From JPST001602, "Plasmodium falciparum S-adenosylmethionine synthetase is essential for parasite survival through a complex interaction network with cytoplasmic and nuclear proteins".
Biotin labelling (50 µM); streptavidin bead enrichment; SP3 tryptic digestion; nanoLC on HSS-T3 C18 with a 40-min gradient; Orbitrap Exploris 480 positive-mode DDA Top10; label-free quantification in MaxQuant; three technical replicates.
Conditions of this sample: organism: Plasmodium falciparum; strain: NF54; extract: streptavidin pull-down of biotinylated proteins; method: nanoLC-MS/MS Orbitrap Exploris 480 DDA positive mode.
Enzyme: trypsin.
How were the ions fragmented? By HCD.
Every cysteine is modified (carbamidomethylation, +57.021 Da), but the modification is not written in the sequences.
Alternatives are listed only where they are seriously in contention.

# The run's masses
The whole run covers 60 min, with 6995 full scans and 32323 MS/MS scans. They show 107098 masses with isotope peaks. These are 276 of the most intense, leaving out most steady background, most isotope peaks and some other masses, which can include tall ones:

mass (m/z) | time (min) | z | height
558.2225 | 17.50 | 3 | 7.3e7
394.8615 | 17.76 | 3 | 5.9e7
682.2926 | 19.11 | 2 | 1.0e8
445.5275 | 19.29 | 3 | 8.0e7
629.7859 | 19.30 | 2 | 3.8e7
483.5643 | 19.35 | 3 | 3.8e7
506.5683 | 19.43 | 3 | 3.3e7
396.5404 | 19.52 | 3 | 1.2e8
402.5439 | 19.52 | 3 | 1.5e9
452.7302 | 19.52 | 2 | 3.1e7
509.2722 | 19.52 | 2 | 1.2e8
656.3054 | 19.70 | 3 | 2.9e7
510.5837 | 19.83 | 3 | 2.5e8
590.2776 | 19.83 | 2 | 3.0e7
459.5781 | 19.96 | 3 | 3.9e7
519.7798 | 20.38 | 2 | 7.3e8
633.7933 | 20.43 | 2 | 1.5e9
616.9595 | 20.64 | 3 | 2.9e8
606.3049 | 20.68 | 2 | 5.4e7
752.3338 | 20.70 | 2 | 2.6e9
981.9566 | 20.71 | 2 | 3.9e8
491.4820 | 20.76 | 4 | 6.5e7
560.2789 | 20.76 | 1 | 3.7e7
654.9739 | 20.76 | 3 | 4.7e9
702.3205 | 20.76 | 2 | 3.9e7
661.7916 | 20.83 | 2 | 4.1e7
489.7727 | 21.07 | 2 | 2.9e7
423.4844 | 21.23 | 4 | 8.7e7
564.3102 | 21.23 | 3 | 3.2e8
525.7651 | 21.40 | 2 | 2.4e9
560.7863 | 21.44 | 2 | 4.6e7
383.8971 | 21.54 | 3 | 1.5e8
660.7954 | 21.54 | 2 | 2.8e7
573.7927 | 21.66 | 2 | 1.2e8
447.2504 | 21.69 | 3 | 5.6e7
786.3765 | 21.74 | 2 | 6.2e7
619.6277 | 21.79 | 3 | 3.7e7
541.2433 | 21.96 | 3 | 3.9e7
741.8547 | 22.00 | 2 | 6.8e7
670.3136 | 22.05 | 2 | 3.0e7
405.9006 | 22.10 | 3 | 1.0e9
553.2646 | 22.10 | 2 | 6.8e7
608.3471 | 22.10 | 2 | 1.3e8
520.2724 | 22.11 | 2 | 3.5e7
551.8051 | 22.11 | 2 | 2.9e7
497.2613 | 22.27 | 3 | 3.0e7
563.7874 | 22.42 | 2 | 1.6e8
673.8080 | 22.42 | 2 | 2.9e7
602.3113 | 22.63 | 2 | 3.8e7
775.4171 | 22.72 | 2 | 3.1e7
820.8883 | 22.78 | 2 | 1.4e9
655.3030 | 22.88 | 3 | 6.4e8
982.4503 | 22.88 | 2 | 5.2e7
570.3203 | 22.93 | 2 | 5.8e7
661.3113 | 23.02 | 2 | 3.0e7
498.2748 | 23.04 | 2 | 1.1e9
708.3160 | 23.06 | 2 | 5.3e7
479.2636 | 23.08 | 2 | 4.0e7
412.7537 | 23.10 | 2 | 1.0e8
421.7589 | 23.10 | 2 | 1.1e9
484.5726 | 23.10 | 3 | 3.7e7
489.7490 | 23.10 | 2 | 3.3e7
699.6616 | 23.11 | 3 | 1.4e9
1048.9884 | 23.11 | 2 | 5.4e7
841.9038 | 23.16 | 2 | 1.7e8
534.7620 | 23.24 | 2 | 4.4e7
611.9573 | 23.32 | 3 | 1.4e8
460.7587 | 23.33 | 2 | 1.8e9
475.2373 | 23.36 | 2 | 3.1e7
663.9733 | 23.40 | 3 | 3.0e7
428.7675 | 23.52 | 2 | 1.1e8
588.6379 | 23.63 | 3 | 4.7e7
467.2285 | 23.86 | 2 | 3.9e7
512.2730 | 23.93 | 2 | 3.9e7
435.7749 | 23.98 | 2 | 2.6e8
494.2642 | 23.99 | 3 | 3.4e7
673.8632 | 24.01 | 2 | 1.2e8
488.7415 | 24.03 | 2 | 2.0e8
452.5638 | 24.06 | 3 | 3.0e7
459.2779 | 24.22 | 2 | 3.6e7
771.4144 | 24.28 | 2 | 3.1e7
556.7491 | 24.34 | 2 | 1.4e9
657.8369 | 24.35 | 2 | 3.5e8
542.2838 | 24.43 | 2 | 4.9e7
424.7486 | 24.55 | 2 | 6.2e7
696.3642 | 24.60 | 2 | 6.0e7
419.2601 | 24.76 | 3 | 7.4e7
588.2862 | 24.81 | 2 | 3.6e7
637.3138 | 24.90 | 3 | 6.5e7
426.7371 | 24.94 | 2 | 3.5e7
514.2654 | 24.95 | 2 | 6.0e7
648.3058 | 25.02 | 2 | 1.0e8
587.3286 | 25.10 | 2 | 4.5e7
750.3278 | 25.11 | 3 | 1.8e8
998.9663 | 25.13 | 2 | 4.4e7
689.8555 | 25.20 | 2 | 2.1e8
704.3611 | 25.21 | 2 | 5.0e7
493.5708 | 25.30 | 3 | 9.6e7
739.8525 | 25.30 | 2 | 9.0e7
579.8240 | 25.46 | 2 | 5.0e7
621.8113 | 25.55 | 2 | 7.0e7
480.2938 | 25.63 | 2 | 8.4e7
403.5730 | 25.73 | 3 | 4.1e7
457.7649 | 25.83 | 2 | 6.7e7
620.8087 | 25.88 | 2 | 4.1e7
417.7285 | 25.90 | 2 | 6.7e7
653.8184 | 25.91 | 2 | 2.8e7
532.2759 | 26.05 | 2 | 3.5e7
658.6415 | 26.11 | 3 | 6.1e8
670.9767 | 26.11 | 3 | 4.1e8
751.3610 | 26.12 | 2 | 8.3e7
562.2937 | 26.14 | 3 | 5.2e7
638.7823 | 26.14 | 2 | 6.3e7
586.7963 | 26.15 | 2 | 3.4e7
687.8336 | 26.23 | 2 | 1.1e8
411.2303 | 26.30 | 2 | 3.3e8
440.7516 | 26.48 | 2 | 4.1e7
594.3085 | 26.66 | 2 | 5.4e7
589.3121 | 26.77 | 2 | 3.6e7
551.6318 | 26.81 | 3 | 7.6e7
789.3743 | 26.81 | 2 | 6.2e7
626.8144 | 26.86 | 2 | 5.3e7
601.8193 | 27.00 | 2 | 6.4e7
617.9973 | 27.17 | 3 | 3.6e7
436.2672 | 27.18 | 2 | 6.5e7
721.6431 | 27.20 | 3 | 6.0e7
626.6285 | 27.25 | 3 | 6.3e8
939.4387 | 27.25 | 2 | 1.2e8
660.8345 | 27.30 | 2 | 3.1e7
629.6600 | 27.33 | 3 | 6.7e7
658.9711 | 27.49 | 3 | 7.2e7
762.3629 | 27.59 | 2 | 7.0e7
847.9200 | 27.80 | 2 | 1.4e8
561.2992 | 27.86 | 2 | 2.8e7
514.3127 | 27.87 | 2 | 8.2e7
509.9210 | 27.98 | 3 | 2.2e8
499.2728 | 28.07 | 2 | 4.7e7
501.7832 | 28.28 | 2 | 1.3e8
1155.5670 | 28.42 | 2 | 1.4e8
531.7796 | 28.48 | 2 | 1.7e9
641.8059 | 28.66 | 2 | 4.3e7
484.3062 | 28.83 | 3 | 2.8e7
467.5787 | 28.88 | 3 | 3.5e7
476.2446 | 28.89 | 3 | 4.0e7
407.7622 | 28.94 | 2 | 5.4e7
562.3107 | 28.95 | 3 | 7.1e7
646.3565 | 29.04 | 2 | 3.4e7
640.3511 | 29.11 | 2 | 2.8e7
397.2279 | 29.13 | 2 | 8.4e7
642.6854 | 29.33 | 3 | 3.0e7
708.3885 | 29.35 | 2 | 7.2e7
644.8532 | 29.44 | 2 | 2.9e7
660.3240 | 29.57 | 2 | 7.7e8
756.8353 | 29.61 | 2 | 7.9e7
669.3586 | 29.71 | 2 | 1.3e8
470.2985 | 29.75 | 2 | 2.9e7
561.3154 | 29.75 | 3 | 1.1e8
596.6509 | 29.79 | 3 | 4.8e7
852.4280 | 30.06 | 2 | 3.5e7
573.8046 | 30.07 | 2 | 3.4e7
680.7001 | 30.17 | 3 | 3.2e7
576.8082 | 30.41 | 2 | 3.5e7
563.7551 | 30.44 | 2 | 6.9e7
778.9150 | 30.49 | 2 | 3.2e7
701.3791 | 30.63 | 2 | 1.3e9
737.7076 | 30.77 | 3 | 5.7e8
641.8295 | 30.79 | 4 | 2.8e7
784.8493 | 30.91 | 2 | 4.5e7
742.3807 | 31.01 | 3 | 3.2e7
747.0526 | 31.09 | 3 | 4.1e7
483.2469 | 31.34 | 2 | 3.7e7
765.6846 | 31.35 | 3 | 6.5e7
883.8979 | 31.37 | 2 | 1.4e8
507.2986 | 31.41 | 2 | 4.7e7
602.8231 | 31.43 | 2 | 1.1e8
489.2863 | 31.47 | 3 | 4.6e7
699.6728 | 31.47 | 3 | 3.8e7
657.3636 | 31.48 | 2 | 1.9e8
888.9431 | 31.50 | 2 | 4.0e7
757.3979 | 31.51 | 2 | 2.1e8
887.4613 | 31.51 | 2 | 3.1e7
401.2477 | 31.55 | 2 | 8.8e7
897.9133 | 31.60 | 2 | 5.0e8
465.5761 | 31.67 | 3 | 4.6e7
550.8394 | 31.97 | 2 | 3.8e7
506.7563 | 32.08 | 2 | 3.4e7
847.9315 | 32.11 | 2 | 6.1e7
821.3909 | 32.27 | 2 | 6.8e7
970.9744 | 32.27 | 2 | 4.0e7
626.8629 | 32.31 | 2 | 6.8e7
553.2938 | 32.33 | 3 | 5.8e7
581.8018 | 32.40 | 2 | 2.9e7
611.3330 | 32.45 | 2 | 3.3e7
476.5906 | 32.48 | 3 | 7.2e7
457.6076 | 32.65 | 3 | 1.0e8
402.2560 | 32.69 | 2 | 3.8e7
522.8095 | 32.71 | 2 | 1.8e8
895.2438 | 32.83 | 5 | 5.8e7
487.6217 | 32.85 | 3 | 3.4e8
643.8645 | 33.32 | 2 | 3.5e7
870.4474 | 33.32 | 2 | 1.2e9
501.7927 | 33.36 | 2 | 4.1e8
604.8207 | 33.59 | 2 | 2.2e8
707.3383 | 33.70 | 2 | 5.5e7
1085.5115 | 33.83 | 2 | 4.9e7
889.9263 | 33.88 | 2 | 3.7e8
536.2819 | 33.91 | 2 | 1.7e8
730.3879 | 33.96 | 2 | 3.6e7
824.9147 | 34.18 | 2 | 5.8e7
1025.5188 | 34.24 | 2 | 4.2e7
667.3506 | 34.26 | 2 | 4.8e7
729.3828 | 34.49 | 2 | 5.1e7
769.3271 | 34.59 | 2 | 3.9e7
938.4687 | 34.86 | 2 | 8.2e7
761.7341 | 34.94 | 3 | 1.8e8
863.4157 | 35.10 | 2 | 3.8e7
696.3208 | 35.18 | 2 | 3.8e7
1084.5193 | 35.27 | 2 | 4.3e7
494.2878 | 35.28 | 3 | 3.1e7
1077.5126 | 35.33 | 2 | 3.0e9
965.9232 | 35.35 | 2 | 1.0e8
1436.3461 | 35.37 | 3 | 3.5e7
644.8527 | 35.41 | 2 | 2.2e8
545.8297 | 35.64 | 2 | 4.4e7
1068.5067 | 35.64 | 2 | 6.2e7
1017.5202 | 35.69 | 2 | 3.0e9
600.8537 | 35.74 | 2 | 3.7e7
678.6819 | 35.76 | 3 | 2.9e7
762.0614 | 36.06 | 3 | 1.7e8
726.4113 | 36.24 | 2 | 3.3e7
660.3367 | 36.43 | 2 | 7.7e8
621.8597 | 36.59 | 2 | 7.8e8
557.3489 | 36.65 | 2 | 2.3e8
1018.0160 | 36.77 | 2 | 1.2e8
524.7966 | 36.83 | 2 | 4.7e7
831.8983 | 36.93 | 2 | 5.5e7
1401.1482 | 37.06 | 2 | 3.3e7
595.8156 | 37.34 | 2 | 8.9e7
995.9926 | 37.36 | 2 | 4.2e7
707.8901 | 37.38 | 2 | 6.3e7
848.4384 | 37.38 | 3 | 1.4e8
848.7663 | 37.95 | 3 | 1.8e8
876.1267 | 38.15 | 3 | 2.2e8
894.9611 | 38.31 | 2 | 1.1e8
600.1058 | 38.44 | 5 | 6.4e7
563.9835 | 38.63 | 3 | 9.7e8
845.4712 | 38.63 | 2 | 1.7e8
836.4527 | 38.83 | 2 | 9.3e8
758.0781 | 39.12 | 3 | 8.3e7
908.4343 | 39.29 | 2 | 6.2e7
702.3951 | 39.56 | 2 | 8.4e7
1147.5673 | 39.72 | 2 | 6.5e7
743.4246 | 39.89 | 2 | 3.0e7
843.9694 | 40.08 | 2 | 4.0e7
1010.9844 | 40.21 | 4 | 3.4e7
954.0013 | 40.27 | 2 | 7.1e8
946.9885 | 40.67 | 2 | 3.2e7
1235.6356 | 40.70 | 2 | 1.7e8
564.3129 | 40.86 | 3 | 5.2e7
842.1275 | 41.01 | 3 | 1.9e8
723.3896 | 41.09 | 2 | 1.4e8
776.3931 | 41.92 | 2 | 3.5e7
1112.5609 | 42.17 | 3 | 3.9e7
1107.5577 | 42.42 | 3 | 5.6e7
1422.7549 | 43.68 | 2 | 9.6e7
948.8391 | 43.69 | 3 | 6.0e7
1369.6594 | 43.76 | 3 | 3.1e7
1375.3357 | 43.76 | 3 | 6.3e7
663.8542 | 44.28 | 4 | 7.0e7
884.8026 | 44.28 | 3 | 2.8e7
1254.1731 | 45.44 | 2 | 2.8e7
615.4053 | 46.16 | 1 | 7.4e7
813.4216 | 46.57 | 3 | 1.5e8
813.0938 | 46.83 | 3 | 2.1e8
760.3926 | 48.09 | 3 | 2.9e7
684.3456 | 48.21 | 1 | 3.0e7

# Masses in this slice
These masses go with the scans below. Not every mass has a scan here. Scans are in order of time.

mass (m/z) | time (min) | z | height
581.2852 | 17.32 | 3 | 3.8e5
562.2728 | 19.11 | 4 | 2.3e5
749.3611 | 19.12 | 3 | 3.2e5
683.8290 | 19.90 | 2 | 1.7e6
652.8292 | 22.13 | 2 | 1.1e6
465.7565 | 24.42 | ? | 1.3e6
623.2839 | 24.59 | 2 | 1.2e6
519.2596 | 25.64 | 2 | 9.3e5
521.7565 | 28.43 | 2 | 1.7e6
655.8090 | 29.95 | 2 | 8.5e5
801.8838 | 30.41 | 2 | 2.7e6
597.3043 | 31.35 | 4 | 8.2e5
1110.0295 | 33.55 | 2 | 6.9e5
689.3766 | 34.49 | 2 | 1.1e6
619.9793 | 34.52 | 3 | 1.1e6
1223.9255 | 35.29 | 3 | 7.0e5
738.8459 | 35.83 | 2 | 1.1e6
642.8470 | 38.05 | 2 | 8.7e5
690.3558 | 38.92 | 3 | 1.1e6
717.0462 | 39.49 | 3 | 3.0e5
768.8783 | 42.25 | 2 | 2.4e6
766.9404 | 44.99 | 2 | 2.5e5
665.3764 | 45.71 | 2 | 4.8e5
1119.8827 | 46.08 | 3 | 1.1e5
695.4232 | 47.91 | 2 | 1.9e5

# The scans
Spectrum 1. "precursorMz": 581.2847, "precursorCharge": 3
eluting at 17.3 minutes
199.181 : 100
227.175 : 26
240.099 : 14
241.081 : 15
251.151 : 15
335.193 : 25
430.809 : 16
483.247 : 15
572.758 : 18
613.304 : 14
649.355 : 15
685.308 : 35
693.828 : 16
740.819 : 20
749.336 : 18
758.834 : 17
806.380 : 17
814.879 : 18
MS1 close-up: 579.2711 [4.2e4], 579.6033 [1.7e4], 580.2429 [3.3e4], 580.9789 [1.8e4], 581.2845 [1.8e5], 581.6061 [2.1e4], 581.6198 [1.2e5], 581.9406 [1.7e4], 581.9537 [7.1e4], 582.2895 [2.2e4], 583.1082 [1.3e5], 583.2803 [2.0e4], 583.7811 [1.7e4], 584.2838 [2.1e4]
Identified fragments:
335.193,y3
649.355,y6
572.758,y10^2
693.828,y12^2
814.879,y14^2
227.175,b2
685.308,y12-17^2
749.336,y13-18^2
806.380,y14-17^2
199.181,a2
Proposed sequence: LLEQNNDEHNSLSTK (90%)

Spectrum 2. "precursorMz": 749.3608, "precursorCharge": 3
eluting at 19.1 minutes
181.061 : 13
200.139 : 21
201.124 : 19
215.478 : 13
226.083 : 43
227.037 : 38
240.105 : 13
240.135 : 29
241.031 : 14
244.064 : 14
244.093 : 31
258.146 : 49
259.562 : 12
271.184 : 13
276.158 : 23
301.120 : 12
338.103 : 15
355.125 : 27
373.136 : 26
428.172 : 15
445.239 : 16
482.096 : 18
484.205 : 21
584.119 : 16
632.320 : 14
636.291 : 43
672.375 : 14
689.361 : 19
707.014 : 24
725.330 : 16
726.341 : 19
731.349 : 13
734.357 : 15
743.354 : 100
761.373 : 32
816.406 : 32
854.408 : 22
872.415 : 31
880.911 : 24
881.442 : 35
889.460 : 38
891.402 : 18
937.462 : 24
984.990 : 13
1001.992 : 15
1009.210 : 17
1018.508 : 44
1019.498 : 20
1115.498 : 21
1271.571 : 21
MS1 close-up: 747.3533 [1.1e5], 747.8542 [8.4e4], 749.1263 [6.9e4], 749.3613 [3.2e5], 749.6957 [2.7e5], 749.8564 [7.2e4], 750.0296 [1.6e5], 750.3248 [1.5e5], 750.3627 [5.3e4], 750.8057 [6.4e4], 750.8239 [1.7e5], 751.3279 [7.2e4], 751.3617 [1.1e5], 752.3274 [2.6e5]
Identified fragments:
276.158,y2
632.320,y5
761.373,y6
889.460,y7
445.239,y7^2
1018.508,y8
816.406,y13^2
937.462,y15^2
1001.992,y16^2
244.093,b2
373.136,b3
743.354,b6
872.415,b7
1115.498,b9
258.146,y2-18
226.083,b2-18
355.125,b3-18
726.341,b6-17
734.357,b12-18^2
Proposed sequence: ENEIEKENEIEKENEIEK (99%)

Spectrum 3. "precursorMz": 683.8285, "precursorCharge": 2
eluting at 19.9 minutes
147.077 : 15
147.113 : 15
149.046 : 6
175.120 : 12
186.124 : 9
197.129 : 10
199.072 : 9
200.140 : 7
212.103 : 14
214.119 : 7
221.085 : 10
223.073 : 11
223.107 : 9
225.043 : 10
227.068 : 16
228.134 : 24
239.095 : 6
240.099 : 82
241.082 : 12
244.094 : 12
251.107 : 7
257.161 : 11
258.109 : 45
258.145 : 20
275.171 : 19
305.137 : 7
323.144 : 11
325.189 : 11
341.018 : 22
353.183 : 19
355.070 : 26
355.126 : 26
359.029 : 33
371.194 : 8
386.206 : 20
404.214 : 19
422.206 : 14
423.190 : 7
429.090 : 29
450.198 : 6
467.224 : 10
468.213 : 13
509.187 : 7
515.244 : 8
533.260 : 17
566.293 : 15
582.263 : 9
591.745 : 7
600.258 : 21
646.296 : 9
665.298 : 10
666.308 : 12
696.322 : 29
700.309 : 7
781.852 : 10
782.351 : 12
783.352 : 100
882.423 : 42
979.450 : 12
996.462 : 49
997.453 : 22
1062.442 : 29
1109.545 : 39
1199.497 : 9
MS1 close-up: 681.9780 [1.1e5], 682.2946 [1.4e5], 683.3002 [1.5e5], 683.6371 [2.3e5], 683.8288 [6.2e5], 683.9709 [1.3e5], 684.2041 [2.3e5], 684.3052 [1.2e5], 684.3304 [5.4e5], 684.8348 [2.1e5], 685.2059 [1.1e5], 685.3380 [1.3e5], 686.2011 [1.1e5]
Identified fragments:
147.113,y1
275.171,y2
404.214,y3
533.260,y4
696.322,y5
783.352,y6
882.423,y7
996.462,y8
1109.545,y9
258.109,b2
371.194,b3
257.161,y2-18
258.145,y2-17
386.206,y3-18
515.244,y4-18
240.099,b2-18
241.082,b2-17
353.183,b3-18
467.224,b4-18
468.213,b4-17
566.293,b5-18
186.124,internal NV-28
200.140,internal LN-28
214.119,internal NV
228.134,internal LN
509.187,internal SYEE
Proposed sequence: EQLNVSYEEQK (99%)

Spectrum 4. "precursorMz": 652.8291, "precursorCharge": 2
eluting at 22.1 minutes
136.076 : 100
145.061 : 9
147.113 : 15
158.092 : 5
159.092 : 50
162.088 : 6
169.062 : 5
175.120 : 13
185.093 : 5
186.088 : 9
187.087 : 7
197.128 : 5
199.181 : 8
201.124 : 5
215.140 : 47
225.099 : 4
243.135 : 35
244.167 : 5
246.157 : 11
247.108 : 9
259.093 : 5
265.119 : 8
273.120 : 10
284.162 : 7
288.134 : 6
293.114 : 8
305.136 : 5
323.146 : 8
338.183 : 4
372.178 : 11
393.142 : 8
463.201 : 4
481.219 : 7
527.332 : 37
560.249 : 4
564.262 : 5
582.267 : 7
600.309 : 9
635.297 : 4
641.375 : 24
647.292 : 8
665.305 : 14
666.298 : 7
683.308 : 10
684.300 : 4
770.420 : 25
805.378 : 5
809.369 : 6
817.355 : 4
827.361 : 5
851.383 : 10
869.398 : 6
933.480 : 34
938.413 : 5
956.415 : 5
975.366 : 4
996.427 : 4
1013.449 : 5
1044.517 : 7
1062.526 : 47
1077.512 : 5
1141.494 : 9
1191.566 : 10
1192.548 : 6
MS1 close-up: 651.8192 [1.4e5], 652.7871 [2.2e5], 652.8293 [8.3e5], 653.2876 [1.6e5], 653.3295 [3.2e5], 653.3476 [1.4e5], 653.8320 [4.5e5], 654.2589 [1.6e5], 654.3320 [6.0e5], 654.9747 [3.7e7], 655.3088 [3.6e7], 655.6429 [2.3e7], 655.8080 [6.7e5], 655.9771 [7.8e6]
Identified fragments:
175.120,y1
246.157,y2
527.332,y5
641.375,y6
770.420,y7
933.480,y8
1062.526,y9
1191.566,y10
243.135,b2
372.178,b3
158.092,y1-17
1044.517,y9-18
215.140,a2
259.093,internal EE
265.119,internal EY-28
293.114,internal EY
136.076,Y immonium
Proposed sequence: LEEYENPAIAR (99%)

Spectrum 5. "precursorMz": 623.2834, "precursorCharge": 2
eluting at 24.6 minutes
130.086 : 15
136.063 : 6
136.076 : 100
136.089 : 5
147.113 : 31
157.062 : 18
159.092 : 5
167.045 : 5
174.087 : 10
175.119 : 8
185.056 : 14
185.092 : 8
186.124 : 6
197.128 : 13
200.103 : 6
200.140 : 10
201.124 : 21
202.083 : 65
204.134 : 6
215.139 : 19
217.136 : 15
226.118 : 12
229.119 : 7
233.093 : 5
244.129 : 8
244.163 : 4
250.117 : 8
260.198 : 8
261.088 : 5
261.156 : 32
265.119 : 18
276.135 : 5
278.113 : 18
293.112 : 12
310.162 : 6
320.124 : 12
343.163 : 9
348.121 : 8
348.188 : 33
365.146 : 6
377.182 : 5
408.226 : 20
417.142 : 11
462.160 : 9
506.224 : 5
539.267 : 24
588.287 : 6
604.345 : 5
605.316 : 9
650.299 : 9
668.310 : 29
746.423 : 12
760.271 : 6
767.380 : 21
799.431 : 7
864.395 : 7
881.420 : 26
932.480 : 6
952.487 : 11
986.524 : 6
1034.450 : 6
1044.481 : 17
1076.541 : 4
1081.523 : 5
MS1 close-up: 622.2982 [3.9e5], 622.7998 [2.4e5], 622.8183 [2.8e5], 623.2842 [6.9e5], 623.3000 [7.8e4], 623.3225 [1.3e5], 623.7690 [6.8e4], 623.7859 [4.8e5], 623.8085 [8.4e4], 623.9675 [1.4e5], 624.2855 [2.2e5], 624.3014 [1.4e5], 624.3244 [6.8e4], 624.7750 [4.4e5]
Identified fragments:
147.113,y1
261.156,y2
408.226,y3
539.267,y4
668.310,y5
767.380,y6
881.420,y7
1044.481,y8
202.083,b2
365.146,b3
130.086,y1-17
244.129,y2-17
650.299,y5-18
864.395,y7-17
185.056,b2-17
348.121,b3-17
462.160,b4-17
174.087,a2
201.124,internal VE-28
229.119,internal VE
250.117,internal NY-28
278.113,internal NY
343.163,internal NVE
377.182,internal YNV
506.224,internal YNVE
136.076,Y immonium
Proposed sequence: SNYNVEMFNK (99%)

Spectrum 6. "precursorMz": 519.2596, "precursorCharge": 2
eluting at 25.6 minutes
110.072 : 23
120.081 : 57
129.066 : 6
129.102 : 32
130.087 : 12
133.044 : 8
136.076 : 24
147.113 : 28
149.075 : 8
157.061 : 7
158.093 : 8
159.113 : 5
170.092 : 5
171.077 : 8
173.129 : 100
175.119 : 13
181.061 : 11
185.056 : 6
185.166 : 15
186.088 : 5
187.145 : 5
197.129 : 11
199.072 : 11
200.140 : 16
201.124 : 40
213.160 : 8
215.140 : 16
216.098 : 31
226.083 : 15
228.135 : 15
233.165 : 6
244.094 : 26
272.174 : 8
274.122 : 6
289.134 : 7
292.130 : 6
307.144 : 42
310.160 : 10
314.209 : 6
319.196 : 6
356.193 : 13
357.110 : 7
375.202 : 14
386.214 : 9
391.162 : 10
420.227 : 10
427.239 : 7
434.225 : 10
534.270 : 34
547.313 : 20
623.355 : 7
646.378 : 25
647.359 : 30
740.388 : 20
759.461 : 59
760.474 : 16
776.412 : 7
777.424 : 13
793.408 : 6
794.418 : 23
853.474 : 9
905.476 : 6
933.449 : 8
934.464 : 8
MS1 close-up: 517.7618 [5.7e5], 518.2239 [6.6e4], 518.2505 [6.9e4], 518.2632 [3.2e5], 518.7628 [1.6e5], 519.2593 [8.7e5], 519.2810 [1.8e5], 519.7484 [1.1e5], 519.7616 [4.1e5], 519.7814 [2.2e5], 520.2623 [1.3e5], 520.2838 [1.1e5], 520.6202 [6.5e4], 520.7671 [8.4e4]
Identified fragments:
147.113,y1
307.144,y2
420.227,y3
534.270,y4
647.359,y5
794.418,y6
244.094,b2
391.162,b3
129.102,y1-18
130.087,y1-17
289.134,y2-18
226.083,b2-18
216.098,a2
375.202,internal FIN
120.081,F immonium
133.044,C(cam) immonium
Proposed sequence: NEFINICK (99%)

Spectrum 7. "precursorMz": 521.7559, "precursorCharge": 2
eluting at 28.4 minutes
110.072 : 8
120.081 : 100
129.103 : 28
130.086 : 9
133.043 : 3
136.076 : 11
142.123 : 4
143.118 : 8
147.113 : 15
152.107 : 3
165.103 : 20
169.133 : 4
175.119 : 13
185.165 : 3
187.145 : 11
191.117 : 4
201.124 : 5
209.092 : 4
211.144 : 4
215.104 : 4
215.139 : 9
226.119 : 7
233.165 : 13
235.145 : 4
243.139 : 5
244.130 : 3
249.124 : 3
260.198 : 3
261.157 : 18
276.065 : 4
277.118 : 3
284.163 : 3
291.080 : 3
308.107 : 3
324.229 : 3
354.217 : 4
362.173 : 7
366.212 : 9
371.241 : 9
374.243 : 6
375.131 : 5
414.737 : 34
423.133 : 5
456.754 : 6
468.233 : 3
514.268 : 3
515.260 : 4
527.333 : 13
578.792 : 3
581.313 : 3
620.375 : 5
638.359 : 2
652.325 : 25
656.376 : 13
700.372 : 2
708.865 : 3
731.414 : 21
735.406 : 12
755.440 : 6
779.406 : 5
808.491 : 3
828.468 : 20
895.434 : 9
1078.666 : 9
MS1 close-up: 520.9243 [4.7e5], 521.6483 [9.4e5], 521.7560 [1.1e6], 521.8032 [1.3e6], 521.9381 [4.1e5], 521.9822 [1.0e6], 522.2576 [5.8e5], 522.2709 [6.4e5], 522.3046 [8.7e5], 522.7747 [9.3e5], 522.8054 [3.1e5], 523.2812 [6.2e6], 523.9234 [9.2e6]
Identified fragments:
147.113,y1
261.157,y2
374.243,y3
620.375,y5
735.406,y6
895.434,y7
308.107,b2
423.133,b3
129.103,y1-18
130.086,y1-17
244.130,y2-17
362.173,internal DVF
375.131,internal CDV
120.081,F immonium
133.043,C(cam) immonium
Proposed sequence: FCDVFLNK (99%)
Probable second peptide in the scan: IENKPLLVEGVPVR/3 at m/z 521.65, with y1 175.119, y3 371.241, y5 527.333, y6 656.376, y7 755.440, b7 808.491, y10 1078.666

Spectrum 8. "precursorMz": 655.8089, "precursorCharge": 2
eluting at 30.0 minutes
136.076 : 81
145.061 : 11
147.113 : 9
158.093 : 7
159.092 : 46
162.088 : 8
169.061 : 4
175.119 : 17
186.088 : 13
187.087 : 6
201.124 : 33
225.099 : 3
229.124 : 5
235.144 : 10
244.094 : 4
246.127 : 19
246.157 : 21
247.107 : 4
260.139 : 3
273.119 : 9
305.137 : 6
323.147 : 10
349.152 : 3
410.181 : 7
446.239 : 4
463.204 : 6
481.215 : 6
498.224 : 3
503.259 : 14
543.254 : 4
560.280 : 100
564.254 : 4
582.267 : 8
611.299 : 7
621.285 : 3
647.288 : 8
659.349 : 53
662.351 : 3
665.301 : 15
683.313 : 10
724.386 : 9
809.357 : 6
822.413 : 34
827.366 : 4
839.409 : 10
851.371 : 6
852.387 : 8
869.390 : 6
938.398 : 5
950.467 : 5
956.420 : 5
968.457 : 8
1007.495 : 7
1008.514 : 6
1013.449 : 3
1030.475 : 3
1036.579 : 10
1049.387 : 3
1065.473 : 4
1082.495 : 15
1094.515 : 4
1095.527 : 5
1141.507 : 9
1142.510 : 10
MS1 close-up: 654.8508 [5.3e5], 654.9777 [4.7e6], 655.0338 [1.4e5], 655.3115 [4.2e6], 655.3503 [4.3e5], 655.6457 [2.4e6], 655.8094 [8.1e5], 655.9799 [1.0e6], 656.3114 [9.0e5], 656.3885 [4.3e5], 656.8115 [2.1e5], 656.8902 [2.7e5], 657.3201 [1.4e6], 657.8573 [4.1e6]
Identified fragments:
175.119,y1
611.299,y4
724.386,y5
839.409,y6
968.457,y7
1082.495,y8
158.093,y1-17
1065.473,y8-17
201.124,a2
647.288,p-17^2
136.076,Y immonium
Proposed sequence: DINEDLCYLR (99%)
Probable second peptide in the scan: NAHSATTWSGQYVGGAEAR/3 at m/z 654.98, with b2 186.088, y2 246.157, b3 323.147, b4 410.181, y4 446.239, b5 481.215, y5 503.259, y6 560.280, b6 582.267, y7 659.349, b7 683.313, y8 822.413, b8 869.390, y9 950.467, b9 956.420, y10 1007.495, b10 1013.449, b11 1141.507

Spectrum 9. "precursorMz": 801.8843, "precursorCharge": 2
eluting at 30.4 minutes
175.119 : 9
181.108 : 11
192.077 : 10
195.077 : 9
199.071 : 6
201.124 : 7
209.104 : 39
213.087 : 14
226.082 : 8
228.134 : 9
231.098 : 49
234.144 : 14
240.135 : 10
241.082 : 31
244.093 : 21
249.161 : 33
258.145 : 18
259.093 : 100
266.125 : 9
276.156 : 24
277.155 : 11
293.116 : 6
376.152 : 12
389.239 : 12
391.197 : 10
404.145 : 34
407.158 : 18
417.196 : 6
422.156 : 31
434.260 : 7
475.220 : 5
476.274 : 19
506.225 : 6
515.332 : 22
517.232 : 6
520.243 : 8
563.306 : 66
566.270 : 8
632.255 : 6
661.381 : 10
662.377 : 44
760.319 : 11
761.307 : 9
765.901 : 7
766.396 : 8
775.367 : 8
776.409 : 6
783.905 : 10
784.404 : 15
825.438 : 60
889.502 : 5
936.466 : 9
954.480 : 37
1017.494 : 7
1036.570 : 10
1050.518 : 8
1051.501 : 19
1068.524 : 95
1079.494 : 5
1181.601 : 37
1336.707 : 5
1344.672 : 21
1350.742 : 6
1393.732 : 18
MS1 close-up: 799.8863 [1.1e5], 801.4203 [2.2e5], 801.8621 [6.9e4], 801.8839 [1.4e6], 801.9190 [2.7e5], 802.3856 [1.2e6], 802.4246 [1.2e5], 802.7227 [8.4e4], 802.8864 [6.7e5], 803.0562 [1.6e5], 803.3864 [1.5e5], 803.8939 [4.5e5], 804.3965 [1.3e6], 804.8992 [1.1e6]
Identified fragments:
276.156,y2
389.239,y3
476.274,y4
563.306,y5
662.377,y6
825.438,y7
954.480,y8
1068.524,y9
1181.601,y10
1344.672,y11
259.093,b2
422.156,b3
258.145,y2-18
936.466,y8-18
1050.518,y9-18
1051.501,y9-17
241.082,b2-18
404.145,b3-18
517.232,b4-18
632.255,b5-17
760.319,b6-18
761.307,b6-17
231.098,a2
201.124,internal SI
226.082,internal NE-18
228.134,internal LN
244.093,internal NE
249.161,internal YL-28
277.155,internal YL
293.116,internal EY
391.197,internal YLN
407.158,internal NEY
417.196,internal SSIE
506.225,internal NEYV
520.243,internal EYLN
Proposed sequence: EEYLNEYVSSIEK (99%)

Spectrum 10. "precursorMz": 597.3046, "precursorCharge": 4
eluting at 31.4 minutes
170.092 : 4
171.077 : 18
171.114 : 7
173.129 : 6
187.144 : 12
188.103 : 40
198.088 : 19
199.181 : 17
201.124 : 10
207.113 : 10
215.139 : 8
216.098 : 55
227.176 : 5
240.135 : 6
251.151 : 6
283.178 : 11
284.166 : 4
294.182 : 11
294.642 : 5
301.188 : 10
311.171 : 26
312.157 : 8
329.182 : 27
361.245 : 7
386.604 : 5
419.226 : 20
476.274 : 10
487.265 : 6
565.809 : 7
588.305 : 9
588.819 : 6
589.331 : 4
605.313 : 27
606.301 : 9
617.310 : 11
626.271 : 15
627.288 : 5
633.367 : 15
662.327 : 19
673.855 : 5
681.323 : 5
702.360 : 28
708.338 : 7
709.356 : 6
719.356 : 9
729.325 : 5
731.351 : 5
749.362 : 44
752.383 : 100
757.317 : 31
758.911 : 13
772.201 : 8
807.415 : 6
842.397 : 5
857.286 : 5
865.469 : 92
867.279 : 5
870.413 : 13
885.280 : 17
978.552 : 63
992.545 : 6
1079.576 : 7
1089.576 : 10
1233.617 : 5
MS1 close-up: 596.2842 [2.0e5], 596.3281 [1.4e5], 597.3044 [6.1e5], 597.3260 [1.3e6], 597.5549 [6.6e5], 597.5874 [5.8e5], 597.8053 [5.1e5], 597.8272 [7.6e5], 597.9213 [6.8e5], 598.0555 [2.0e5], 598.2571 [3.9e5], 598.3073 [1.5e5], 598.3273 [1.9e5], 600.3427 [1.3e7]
Identified fragments:
294.182,y2
633.367,y5
1233.617,y10
617.310,y10^2
673.855,y11^2
702.360,y12^2
758.911,y13^2
251.151,b2
626.271,b6
757.317,b7
870.413,b8
729.325,a7
Proposed sequence: LHACSGMIIGIDENNKPELFK (90%)

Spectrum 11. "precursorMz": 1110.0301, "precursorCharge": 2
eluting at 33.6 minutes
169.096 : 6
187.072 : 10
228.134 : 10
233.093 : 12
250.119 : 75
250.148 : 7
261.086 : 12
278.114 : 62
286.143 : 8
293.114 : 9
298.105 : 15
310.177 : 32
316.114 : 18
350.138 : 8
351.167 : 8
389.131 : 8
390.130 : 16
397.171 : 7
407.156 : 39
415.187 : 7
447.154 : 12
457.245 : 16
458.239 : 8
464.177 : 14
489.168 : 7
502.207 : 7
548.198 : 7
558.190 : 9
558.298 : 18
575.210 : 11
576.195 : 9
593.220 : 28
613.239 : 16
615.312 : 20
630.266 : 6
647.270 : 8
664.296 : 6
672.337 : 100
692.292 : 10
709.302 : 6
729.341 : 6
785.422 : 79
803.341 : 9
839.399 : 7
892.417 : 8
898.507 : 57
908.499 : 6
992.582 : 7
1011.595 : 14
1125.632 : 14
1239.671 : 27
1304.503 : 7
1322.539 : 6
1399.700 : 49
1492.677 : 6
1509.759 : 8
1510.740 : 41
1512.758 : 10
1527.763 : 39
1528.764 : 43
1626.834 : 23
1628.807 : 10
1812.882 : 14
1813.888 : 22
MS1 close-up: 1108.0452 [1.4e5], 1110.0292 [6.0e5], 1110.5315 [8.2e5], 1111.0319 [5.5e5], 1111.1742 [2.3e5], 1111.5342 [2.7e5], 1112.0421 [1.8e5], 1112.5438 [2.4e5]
Identified fragments:
310.177,y2
457.245,y3
558.298,y4
615.312,y5
672.337,y6
785.422,y7
898.507,y8
1011.595,y9
1125.632,y10
1239.671,y11
1399.700,y12
1527.763,y13
1626.834,y14
1812.882,y16
278.114,b2
407.156,b3
464.177,b4
593.220,b5
692.292,b6
1509.759,y13-18
1510.740,y13-17
261.086,b2-17
390.130,b3-17
447.154,b4-17
575.210,b5-18
576.195,b5-17
250.119,a2
664.296,a6
187.072,internal EG
228.134,internal VQ
286.143,internal GEV
293.114,internal YE
298.105,internal EGE-18
316.114,internal EGE
350.138,internal YEG
502.207,internal VQCN
1528.764,y13 isotope
1813.888,y16 isotope
Proposed sequence: NYEGEVQCNNIILGGTFYK (99%)

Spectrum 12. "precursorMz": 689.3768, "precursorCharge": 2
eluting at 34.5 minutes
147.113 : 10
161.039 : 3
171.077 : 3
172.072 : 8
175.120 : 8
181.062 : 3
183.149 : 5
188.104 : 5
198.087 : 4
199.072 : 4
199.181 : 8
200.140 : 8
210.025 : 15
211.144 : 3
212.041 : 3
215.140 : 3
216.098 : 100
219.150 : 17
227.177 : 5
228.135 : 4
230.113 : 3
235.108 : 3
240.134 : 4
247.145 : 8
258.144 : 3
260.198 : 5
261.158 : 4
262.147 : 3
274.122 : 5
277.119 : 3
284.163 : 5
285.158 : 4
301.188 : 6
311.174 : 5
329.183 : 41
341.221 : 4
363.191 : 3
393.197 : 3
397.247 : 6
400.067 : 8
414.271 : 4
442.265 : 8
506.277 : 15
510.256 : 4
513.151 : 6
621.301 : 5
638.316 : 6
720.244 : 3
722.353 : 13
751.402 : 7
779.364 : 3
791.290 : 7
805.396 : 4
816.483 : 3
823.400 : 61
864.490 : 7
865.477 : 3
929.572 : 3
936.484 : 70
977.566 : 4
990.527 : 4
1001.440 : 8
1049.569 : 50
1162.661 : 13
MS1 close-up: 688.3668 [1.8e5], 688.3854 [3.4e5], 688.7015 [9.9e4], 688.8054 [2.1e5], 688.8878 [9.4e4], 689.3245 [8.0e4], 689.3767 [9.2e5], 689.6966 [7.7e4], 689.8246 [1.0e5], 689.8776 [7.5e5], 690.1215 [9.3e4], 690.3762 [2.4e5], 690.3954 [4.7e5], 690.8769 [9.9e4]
Identified fragments:
175.120,y1
393.197,y3
506.277,y4
621.301,y5
722.353,y6
823.400,y7
936.484,y8
1049.569,y9
1162.661,y10
216.098,b2
329.183,b3
442.265,b4
805.396,y7-18
198.087,b2-18
199.072,b2-17
311.174,b3-18
188.104,a2
301.188,a3
414.271,a4
199.181,internal IL-28
200.140,internal NI-28
215.140,internal IT
227.177,internal IL
228.135,internal NI
341.221,internal NIL
Proposed sequence: TNILITTDLMSR (99%)

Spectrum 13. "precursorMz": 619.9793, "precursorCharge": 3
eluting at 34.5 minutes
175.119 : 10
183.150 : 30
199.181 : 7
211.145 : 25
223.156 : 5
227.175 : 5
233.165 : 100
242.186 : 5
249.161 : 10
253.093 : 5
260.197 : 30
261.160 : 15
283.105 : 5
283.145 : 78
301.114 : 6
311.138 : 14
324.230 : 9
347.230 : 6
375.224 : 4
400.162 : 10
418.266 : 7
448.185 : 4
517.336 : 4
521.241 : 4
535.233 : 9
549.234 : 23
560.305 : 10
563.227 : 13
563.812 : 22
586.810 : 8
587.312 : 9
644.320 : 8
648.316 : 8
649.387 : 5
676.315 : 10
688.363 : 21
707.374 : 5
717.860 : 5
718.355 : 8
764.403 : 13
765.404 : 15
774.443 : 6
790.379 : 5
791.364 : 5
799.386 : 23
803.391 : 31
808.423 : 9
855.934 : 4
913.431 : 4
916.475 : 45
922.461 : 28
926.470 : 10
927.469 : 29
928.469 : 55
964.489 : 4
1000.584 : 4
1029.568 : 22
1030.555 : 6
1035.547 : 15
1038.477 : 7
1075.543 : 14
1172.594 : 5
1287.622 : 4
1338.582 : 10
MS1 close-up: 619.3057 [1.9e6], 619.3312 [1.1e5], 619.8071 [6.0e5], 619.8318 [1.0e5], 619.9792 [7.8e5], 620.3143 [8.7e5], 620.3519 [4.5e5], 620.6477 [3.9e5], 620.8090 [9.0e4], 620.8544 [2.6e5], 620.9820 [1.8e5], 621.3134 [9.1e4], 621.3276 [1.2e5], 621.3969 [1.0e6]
Identified fragments:
260.197,y2
375.224,y3
560.305,y5
707.374,y6
808.423,y7
922.461,y8
1035.547,y9
586.810,y10^2
1287.622,y11
644.320,y11^2
717.860,y12^2
799.386,y13^2
855.934,y14^2
261.160,b2
242.186,y2-18
790.379,y13-18^2
233.165,a2
301.114,internal GQD
400.162,internal FDH
448.185,internal FGQD
563.227,internal YFDH
587.312,y10^2 isotope
718.355,y12^2 isotope
Proposed sequence: FIYFDHINTFGQDIK (99%)
Probable second peptide in the scan: YFYDMVASLK/2 at m/z 618.80, with b2 311.138, y3 347.230, y4 418.266, y5 517.336, y8 926.470

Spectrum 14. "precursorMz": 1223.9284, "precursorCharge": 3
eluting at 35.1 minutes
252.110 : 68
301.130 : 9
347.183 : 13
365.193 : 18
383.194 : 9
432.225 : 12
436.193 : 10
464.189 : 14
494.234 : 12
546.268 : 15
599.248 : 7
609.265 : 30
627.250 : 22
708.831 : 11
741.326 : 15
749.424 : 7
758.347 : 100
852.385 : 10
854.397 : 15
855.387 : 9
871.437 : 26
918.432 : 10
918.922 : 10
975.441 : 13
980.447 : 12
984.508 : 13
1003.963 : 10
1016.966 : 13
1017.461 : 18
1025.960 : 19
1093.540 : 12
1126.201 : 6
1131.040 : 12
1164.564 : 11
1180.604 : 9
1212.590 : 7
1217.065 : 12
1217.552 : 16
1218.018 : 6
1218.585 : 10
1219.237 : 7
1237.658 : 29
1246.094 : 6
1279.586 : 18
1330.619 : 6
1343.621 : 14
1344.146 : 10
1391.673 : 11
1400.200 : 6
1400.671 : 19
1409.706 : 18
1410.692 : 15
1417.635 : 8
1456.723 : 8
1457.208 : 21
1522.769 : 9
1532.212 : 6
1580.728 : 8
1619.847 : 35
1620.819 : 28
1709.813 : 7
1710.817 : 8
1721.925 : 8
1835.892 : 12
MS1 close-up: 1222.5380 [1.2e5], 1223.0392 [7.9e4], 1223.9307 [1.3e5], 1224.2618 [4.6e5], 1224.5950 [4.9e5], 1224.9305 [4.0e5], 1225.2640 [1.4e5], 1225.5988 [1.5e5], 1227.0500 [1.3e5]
Identified fragments: none
Proposed sequence: unidentified

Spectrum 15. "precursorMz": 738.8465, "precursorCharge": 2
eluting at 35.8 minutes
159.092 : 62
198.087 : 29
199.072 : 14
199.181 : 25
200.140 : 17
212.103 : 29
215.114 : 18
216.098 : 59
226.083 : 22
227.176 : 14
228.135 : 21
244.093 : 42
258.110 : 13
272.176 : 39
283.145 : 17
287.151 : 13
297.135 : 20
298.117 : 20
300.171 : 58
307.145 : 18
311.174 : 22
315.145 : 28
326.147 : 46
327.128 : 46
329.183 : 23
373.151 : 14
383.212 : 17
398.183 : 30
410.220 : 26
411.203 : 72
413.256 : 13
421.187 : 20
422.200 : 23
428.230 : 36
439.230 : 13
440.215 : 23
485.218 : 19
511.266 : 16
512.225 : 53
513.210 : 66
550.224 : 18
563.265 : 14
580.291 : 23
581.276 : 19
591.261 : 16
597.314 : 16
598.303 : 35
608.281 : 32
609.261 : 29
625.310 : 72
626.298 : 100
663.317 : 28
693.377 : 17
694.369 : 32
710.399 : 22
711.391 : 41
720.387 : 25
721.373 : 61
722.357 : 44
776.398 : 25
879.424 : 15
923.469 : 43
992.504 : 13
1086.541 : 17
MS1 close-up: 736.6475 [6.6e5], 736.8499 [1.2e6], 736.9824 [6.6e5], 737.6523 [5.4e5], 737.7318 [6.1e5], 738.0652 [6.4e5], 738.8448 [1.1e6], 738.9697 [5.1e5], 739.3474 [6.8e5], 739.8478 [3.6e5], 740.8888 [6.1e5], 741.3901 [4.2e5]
Identified fragments:
307.145,y2
421.187,y3
663.317,y5
776.398,y6
923.469,y7
1086.541,y8
244.093,b2
226.083,b2-18
373.151,b3-18
216.098,a2
Proposed sequence: ENFYFLLENCK (99%)

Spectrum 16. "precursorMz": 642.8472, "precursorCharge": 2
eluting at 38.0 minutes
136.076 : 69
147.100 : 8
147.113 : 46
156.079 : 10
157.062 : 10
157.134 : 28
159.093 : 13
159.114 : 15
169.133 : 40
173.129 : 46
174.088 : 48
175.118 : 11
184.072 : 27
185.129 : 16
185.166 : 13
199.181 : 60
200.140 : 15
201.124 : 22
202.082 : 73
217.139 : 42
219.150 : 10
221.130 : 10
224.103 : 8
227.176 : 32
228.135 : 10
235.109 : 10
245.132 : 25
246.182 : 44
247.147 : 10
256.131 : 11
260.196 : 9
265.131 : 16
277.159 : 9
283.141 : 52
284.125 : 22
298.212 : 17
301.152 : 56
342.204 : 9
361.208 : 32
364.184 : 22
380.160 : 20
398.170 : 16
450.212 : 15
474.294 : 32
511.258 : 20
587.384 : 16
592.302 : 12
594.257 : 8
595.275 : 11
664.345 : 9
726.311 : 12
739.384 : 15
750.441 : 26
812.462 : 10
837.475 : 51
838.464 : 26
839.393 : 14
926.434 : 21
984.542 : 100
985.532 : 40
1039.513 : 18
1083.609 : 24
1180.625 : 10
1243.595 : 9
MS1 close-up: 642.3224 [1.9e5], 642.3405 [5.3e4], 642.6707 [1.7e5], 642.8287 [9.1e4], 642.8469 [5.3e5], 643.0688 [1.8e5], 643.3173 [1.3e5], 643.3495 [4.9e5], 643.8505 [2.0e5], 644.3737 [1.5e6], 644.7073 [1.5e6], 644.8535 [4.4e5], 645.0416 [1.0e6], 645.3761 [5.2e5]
Identified fragments:
147.113,y1
246.182,y2
361.208,y3
474.294,y4
587.384,y5
750.441,y6
837.475,y7
984.542,y8
1083.609,y9
202.082,b2
301.152,b3
1039.513,b9
184.072,b2-18
283.141,b3-18
284.125,b3-17
174.088,a2
199.181,internal II-28
219.150,internal VF-28
227.176,internal II
235.109,internal FS
247.147,internal VF
342.204,internal IID
380.160,internal FSY-18
398.170,internal FSY
511.258,internal FSYI
136.076,Y immonium
Proposed sequence: NSVFSYIIDVK (99%)

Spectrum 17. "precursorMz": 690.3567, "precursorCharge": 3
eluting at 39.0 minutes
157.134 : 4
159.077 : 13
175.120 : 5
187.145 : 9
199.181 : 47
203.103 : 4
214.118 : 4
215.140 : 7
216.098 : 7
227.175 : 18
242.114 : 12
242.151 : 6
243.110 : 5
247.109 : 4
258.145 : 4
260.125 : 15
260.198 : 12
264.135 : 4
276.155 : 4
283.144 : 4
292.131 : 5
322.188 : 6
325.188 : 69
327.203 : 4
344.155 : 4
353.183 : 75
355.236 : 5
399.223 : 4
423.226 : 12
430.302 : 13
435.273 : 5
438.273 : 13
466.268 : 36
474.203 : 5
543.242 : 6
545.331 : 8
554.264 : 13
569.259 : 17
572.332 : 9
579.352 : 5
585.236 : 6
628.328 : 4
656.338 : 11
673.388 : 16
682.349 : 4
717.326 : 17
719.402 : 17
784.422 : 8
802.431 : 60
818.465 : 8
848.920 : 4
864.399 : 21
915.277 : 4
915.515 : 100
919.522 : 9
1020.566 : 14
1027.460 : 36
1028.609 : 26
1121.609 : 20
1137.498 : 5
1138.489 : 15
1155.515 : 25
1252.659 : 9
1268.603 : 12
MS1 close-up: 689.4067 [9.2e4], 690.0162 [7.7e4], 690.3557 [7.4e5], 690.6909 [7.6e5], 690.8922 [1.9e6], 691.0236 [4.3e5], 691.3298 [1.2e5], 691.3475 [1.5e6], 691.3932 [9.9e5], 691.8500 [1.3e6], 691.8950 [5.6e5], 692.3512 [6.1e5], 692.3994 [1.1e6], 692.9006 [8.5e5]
Identified fragments:
175.120,y1
322.188,y2
435.273,y3
572.332,y4
719.402,y5
818.465,y6
919.522,y7
1020.566,y8
1121.609,y9
1252.659,y10
848.920,y14^2
159.077,b2
260.125,b3
682.349,y11-17^2
242.114,b3-18
Proposed sequence: TGTLTTNQMTTTVFHLFR (99%)
Probable second peptide in the scan: ILQYFYMFEK/2 at m/z 691.35, with b2 227.175, y2 276.155, b3 355.236, y3 423.226, y4 554.264, y5 717.326, y6 864.399, y7 1027.460, y8 1155.515, y9 1268.603

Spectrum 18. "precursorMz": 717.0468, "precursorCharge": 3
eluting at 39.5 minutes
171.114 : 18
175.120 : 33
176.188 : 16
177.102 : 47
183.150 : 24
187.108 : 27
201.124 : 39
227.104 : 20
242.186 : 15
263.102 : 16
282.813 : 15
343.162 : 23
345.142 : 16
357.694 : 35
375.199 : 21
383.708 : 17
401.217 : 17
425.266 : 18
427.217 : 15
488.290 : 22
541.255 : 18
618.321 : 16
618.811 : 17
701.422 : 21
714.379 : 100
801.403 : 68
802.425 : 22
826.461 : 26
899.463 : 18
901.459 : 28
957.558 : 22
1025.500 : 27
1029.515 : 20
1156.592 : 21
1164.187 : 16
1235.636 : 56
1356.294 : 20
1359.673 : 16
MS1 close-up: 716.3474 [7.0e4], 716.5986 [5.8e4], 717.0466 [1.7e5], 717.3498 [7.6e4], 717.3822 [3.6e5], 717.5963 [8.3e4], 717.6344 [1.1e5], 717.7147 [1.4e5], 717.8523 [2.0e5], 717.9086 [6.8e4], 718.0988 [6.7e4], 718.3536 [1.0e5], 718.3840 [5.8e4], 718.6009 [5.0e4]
Identified fragments:
375.199,y3
488.290,y4
714.379,y6
357.694,y6^2
801.403,y7
1029.515,y9
242.186,b2
826.461,b7
1235.636,b10
618.321,b10^2
343.162,internal LDN
427.217,internal ISPE
Proposed sequence: LKLDNIEFFDISPELNNK (90%)

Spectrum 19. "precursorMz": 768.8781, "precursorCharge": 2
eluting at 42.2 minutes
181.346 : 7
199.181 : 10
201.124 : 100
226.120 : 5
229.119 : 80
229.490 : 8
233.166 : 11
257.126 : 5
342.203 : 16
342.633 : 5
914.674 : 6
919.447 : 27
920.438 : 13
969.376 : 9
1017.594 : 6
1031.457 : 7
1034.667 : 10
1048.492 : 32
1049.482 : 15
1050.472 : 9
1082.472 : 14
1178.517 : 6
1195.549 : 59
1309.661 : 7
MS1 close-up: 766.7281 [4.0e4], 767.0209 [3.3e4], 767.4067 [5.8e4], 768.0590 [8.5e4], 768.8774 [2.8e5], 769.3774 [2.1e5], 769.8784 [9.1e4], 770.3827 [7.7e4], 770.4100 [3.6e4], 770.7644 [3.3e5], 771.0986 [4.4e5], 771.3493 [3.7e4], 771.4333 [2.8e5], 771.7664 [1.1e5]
Identified fragments:
1082.472,y9
1195.549,y10
229.119,b2
342.203,b3
1178.517,y10-17
201.124,a2
Proposed sequence: DIIIGYDNLEEDK (40%); or DIILGYDNLEEDK (40%)

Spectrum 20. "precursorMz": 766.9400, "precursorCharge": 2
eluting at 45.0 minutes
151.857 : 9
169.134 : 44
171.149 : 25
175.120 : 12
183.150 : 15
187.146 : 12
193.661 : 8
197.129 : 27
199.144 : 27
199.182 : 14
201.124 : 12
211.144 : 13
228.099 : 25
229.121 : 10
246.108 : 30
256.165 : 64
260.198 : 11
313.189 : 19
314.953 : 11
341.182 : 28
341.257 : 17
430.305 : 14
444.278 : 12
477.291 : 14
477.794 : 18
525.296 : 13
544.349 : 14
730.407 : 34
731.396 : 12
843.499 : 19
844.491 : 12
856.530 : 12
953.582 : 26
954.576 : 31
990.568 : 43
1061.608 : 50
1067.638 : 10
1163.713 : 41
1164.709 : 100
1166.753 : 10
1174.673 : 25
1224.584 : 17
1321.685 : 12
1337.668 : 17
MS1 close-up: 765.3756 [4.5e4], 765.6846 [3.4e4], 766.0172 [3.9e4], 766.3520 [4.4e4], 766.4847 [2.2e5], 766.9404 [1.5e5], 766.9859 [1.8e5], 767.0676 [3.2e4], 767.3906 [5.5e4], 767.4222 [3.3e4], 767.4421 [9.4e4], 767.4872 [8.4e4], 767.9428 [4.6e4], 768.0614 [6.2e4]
Identified fragments:
260.198,y2
430.305,y4
544.349,y5
730.407,y7
843.499,y8
990.568,y9
1061.608,y10
246.108,b3
228.099,b3-18
341.182,b4-18
Proposed sequence: SGTILAFLADNGIIK (99%)

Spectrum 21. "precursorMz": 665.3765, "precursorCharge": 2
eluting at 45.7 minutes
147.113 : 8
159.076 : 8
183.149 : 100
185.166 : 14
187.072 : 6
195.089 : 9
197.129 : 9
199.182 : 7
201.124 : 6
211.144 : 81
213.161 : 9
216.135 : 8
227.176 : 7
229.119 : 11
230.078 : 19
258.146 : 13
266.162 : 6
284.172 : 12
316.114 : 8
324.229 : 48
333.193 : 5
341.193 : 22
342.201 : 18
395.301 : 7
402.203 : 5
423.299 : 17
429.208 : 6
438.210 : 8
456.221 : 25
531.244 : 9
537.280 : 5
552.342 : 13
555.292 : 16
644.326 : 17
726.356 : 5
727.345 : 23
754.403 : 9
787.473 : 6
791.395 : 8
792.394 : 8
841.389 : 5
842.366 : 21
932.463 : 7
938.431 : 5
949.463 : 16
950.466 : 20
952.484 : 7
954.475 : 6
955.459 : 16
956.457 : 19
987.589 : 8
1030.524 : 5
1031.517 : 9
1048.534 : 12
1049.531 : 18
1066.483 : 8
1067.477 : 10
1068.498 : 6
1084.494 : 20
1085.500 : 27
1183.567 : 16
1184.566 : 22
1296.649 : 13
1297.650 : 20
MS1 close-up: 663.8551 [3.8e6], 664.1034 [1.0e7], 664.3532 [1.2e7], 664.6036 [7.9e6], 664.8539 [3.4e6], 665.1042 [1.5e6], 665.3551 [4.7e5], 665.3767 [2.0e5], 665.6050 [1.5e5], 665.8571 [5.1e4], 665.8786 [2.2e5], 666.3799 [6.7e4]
Identified fragments:
147.113,y1
333.193,y2
787.473,y6
987.589,y8
230.078,b2
Proposed sequence: DNLSIIDIIWK (90%)
Probable second peptide in the scan: SKGEELFTGVVPILVELDGDVNGHK/4 at m/z 663.85, with b2 216.135, y2 284.172, y3 341.193, b5 531.244, b6 644.326, y7 726.356, b7 791.395, b9 949.463, b10 1048.534

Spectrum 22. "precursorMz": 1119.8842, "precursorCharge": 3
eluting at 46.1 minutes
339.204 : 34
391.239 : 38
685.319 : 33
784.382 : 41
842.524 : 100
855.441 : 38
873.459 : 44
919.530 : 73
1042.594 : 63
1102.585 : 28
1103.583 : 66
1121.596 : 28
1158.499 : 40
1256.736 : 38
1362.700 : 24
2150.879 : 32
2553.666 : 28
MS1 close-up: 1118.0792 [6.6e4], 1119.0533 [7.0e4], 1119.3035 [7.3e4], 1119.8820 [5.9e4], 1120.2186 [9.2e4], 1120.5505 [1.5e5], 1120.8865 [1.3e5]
Identified fragments:
391.239,y3
842.524,y7
1042.594,y9
1256.736,y11
685.319,b6
784.382,b7
1158.499,b10
339.204,internal PIQ
Proposed sequence: IDVDQNVMNEQLNQNWCTLAEPIQIIMK (90%)

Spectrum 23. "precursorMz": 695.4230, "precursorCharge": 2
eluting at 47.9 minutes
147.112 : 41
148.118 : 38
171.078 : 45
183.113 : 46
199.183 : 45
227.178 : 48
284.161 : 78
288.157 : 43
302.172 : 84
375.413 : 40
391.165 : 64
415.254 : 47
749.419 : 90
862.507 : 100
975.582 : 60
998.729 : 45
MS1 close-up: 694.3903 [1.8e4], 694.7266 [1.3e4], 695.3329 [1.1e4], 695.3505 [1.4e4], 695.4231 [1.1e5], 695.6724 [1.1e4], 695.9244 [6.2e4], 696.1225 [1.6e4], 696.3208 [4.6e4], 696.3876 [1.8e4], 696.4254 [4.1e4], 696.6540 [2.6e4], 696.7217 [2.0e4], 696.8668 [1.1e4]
Identified fragments:
147.112,y1
749.419,y6
862.507,y7
975.582,y8
302.172,b3
415.254,b4
171.078,b2-18
284.161,b3-18
Proposed sequence: TSLLLLFNEIVK (90%)

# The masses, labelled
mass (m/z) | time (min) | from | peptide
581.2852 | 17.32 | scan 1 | LLEQNNDEHNSLSTK
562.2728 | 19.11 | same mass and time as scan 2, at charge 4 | ENEIEKENEIEKENEIEK
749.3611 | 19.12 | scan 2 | ENEIEKENEIEKENEIEK
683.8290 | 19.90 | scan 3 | EQLNVSYEEQK
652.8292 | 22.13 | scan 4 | LEEYENPAIAR
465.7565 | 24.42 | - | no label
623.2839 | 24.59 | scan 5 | SNYNVEMFNK
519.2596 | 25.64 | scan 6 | NEFINICK
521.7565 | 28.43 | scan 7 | FCDVFLNK
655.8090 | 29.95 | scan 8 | DINEDLCYLR
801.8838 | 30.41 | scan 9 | EEYLNEYVSSIEK
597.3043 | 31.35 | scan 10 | LHACSGMIIGIDENNKPELFK
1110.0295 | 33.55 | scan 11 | NYEGEVQCNNIILGGTFYK
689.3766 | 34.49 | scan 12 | TNILITTDLMSR
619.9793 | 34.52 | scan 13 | FIYFDHINTFGQDIK
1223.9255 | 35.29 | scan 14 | no label
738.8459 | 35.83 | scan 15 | ENFYFLLENCK
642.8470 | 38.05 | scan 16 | NSVFSYIIDVK
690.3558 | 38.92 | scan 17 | TGTLTTNQMTTTVFHLFR
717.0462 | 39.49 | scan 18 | LKLDNIEFFDISPELNNK
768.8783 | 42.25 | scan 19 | DIIIGYDNLEEDK (only a guess)
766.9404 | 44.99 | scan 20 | SGTILAFLADNGIIK
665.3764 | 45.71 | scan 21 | DNLSIIDIIWK
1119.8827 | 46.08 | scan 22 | IDVDQNVMNEQLNQNWCTLAEPIQIIMK
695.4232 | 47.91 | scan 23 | TSLLLLFNEIVK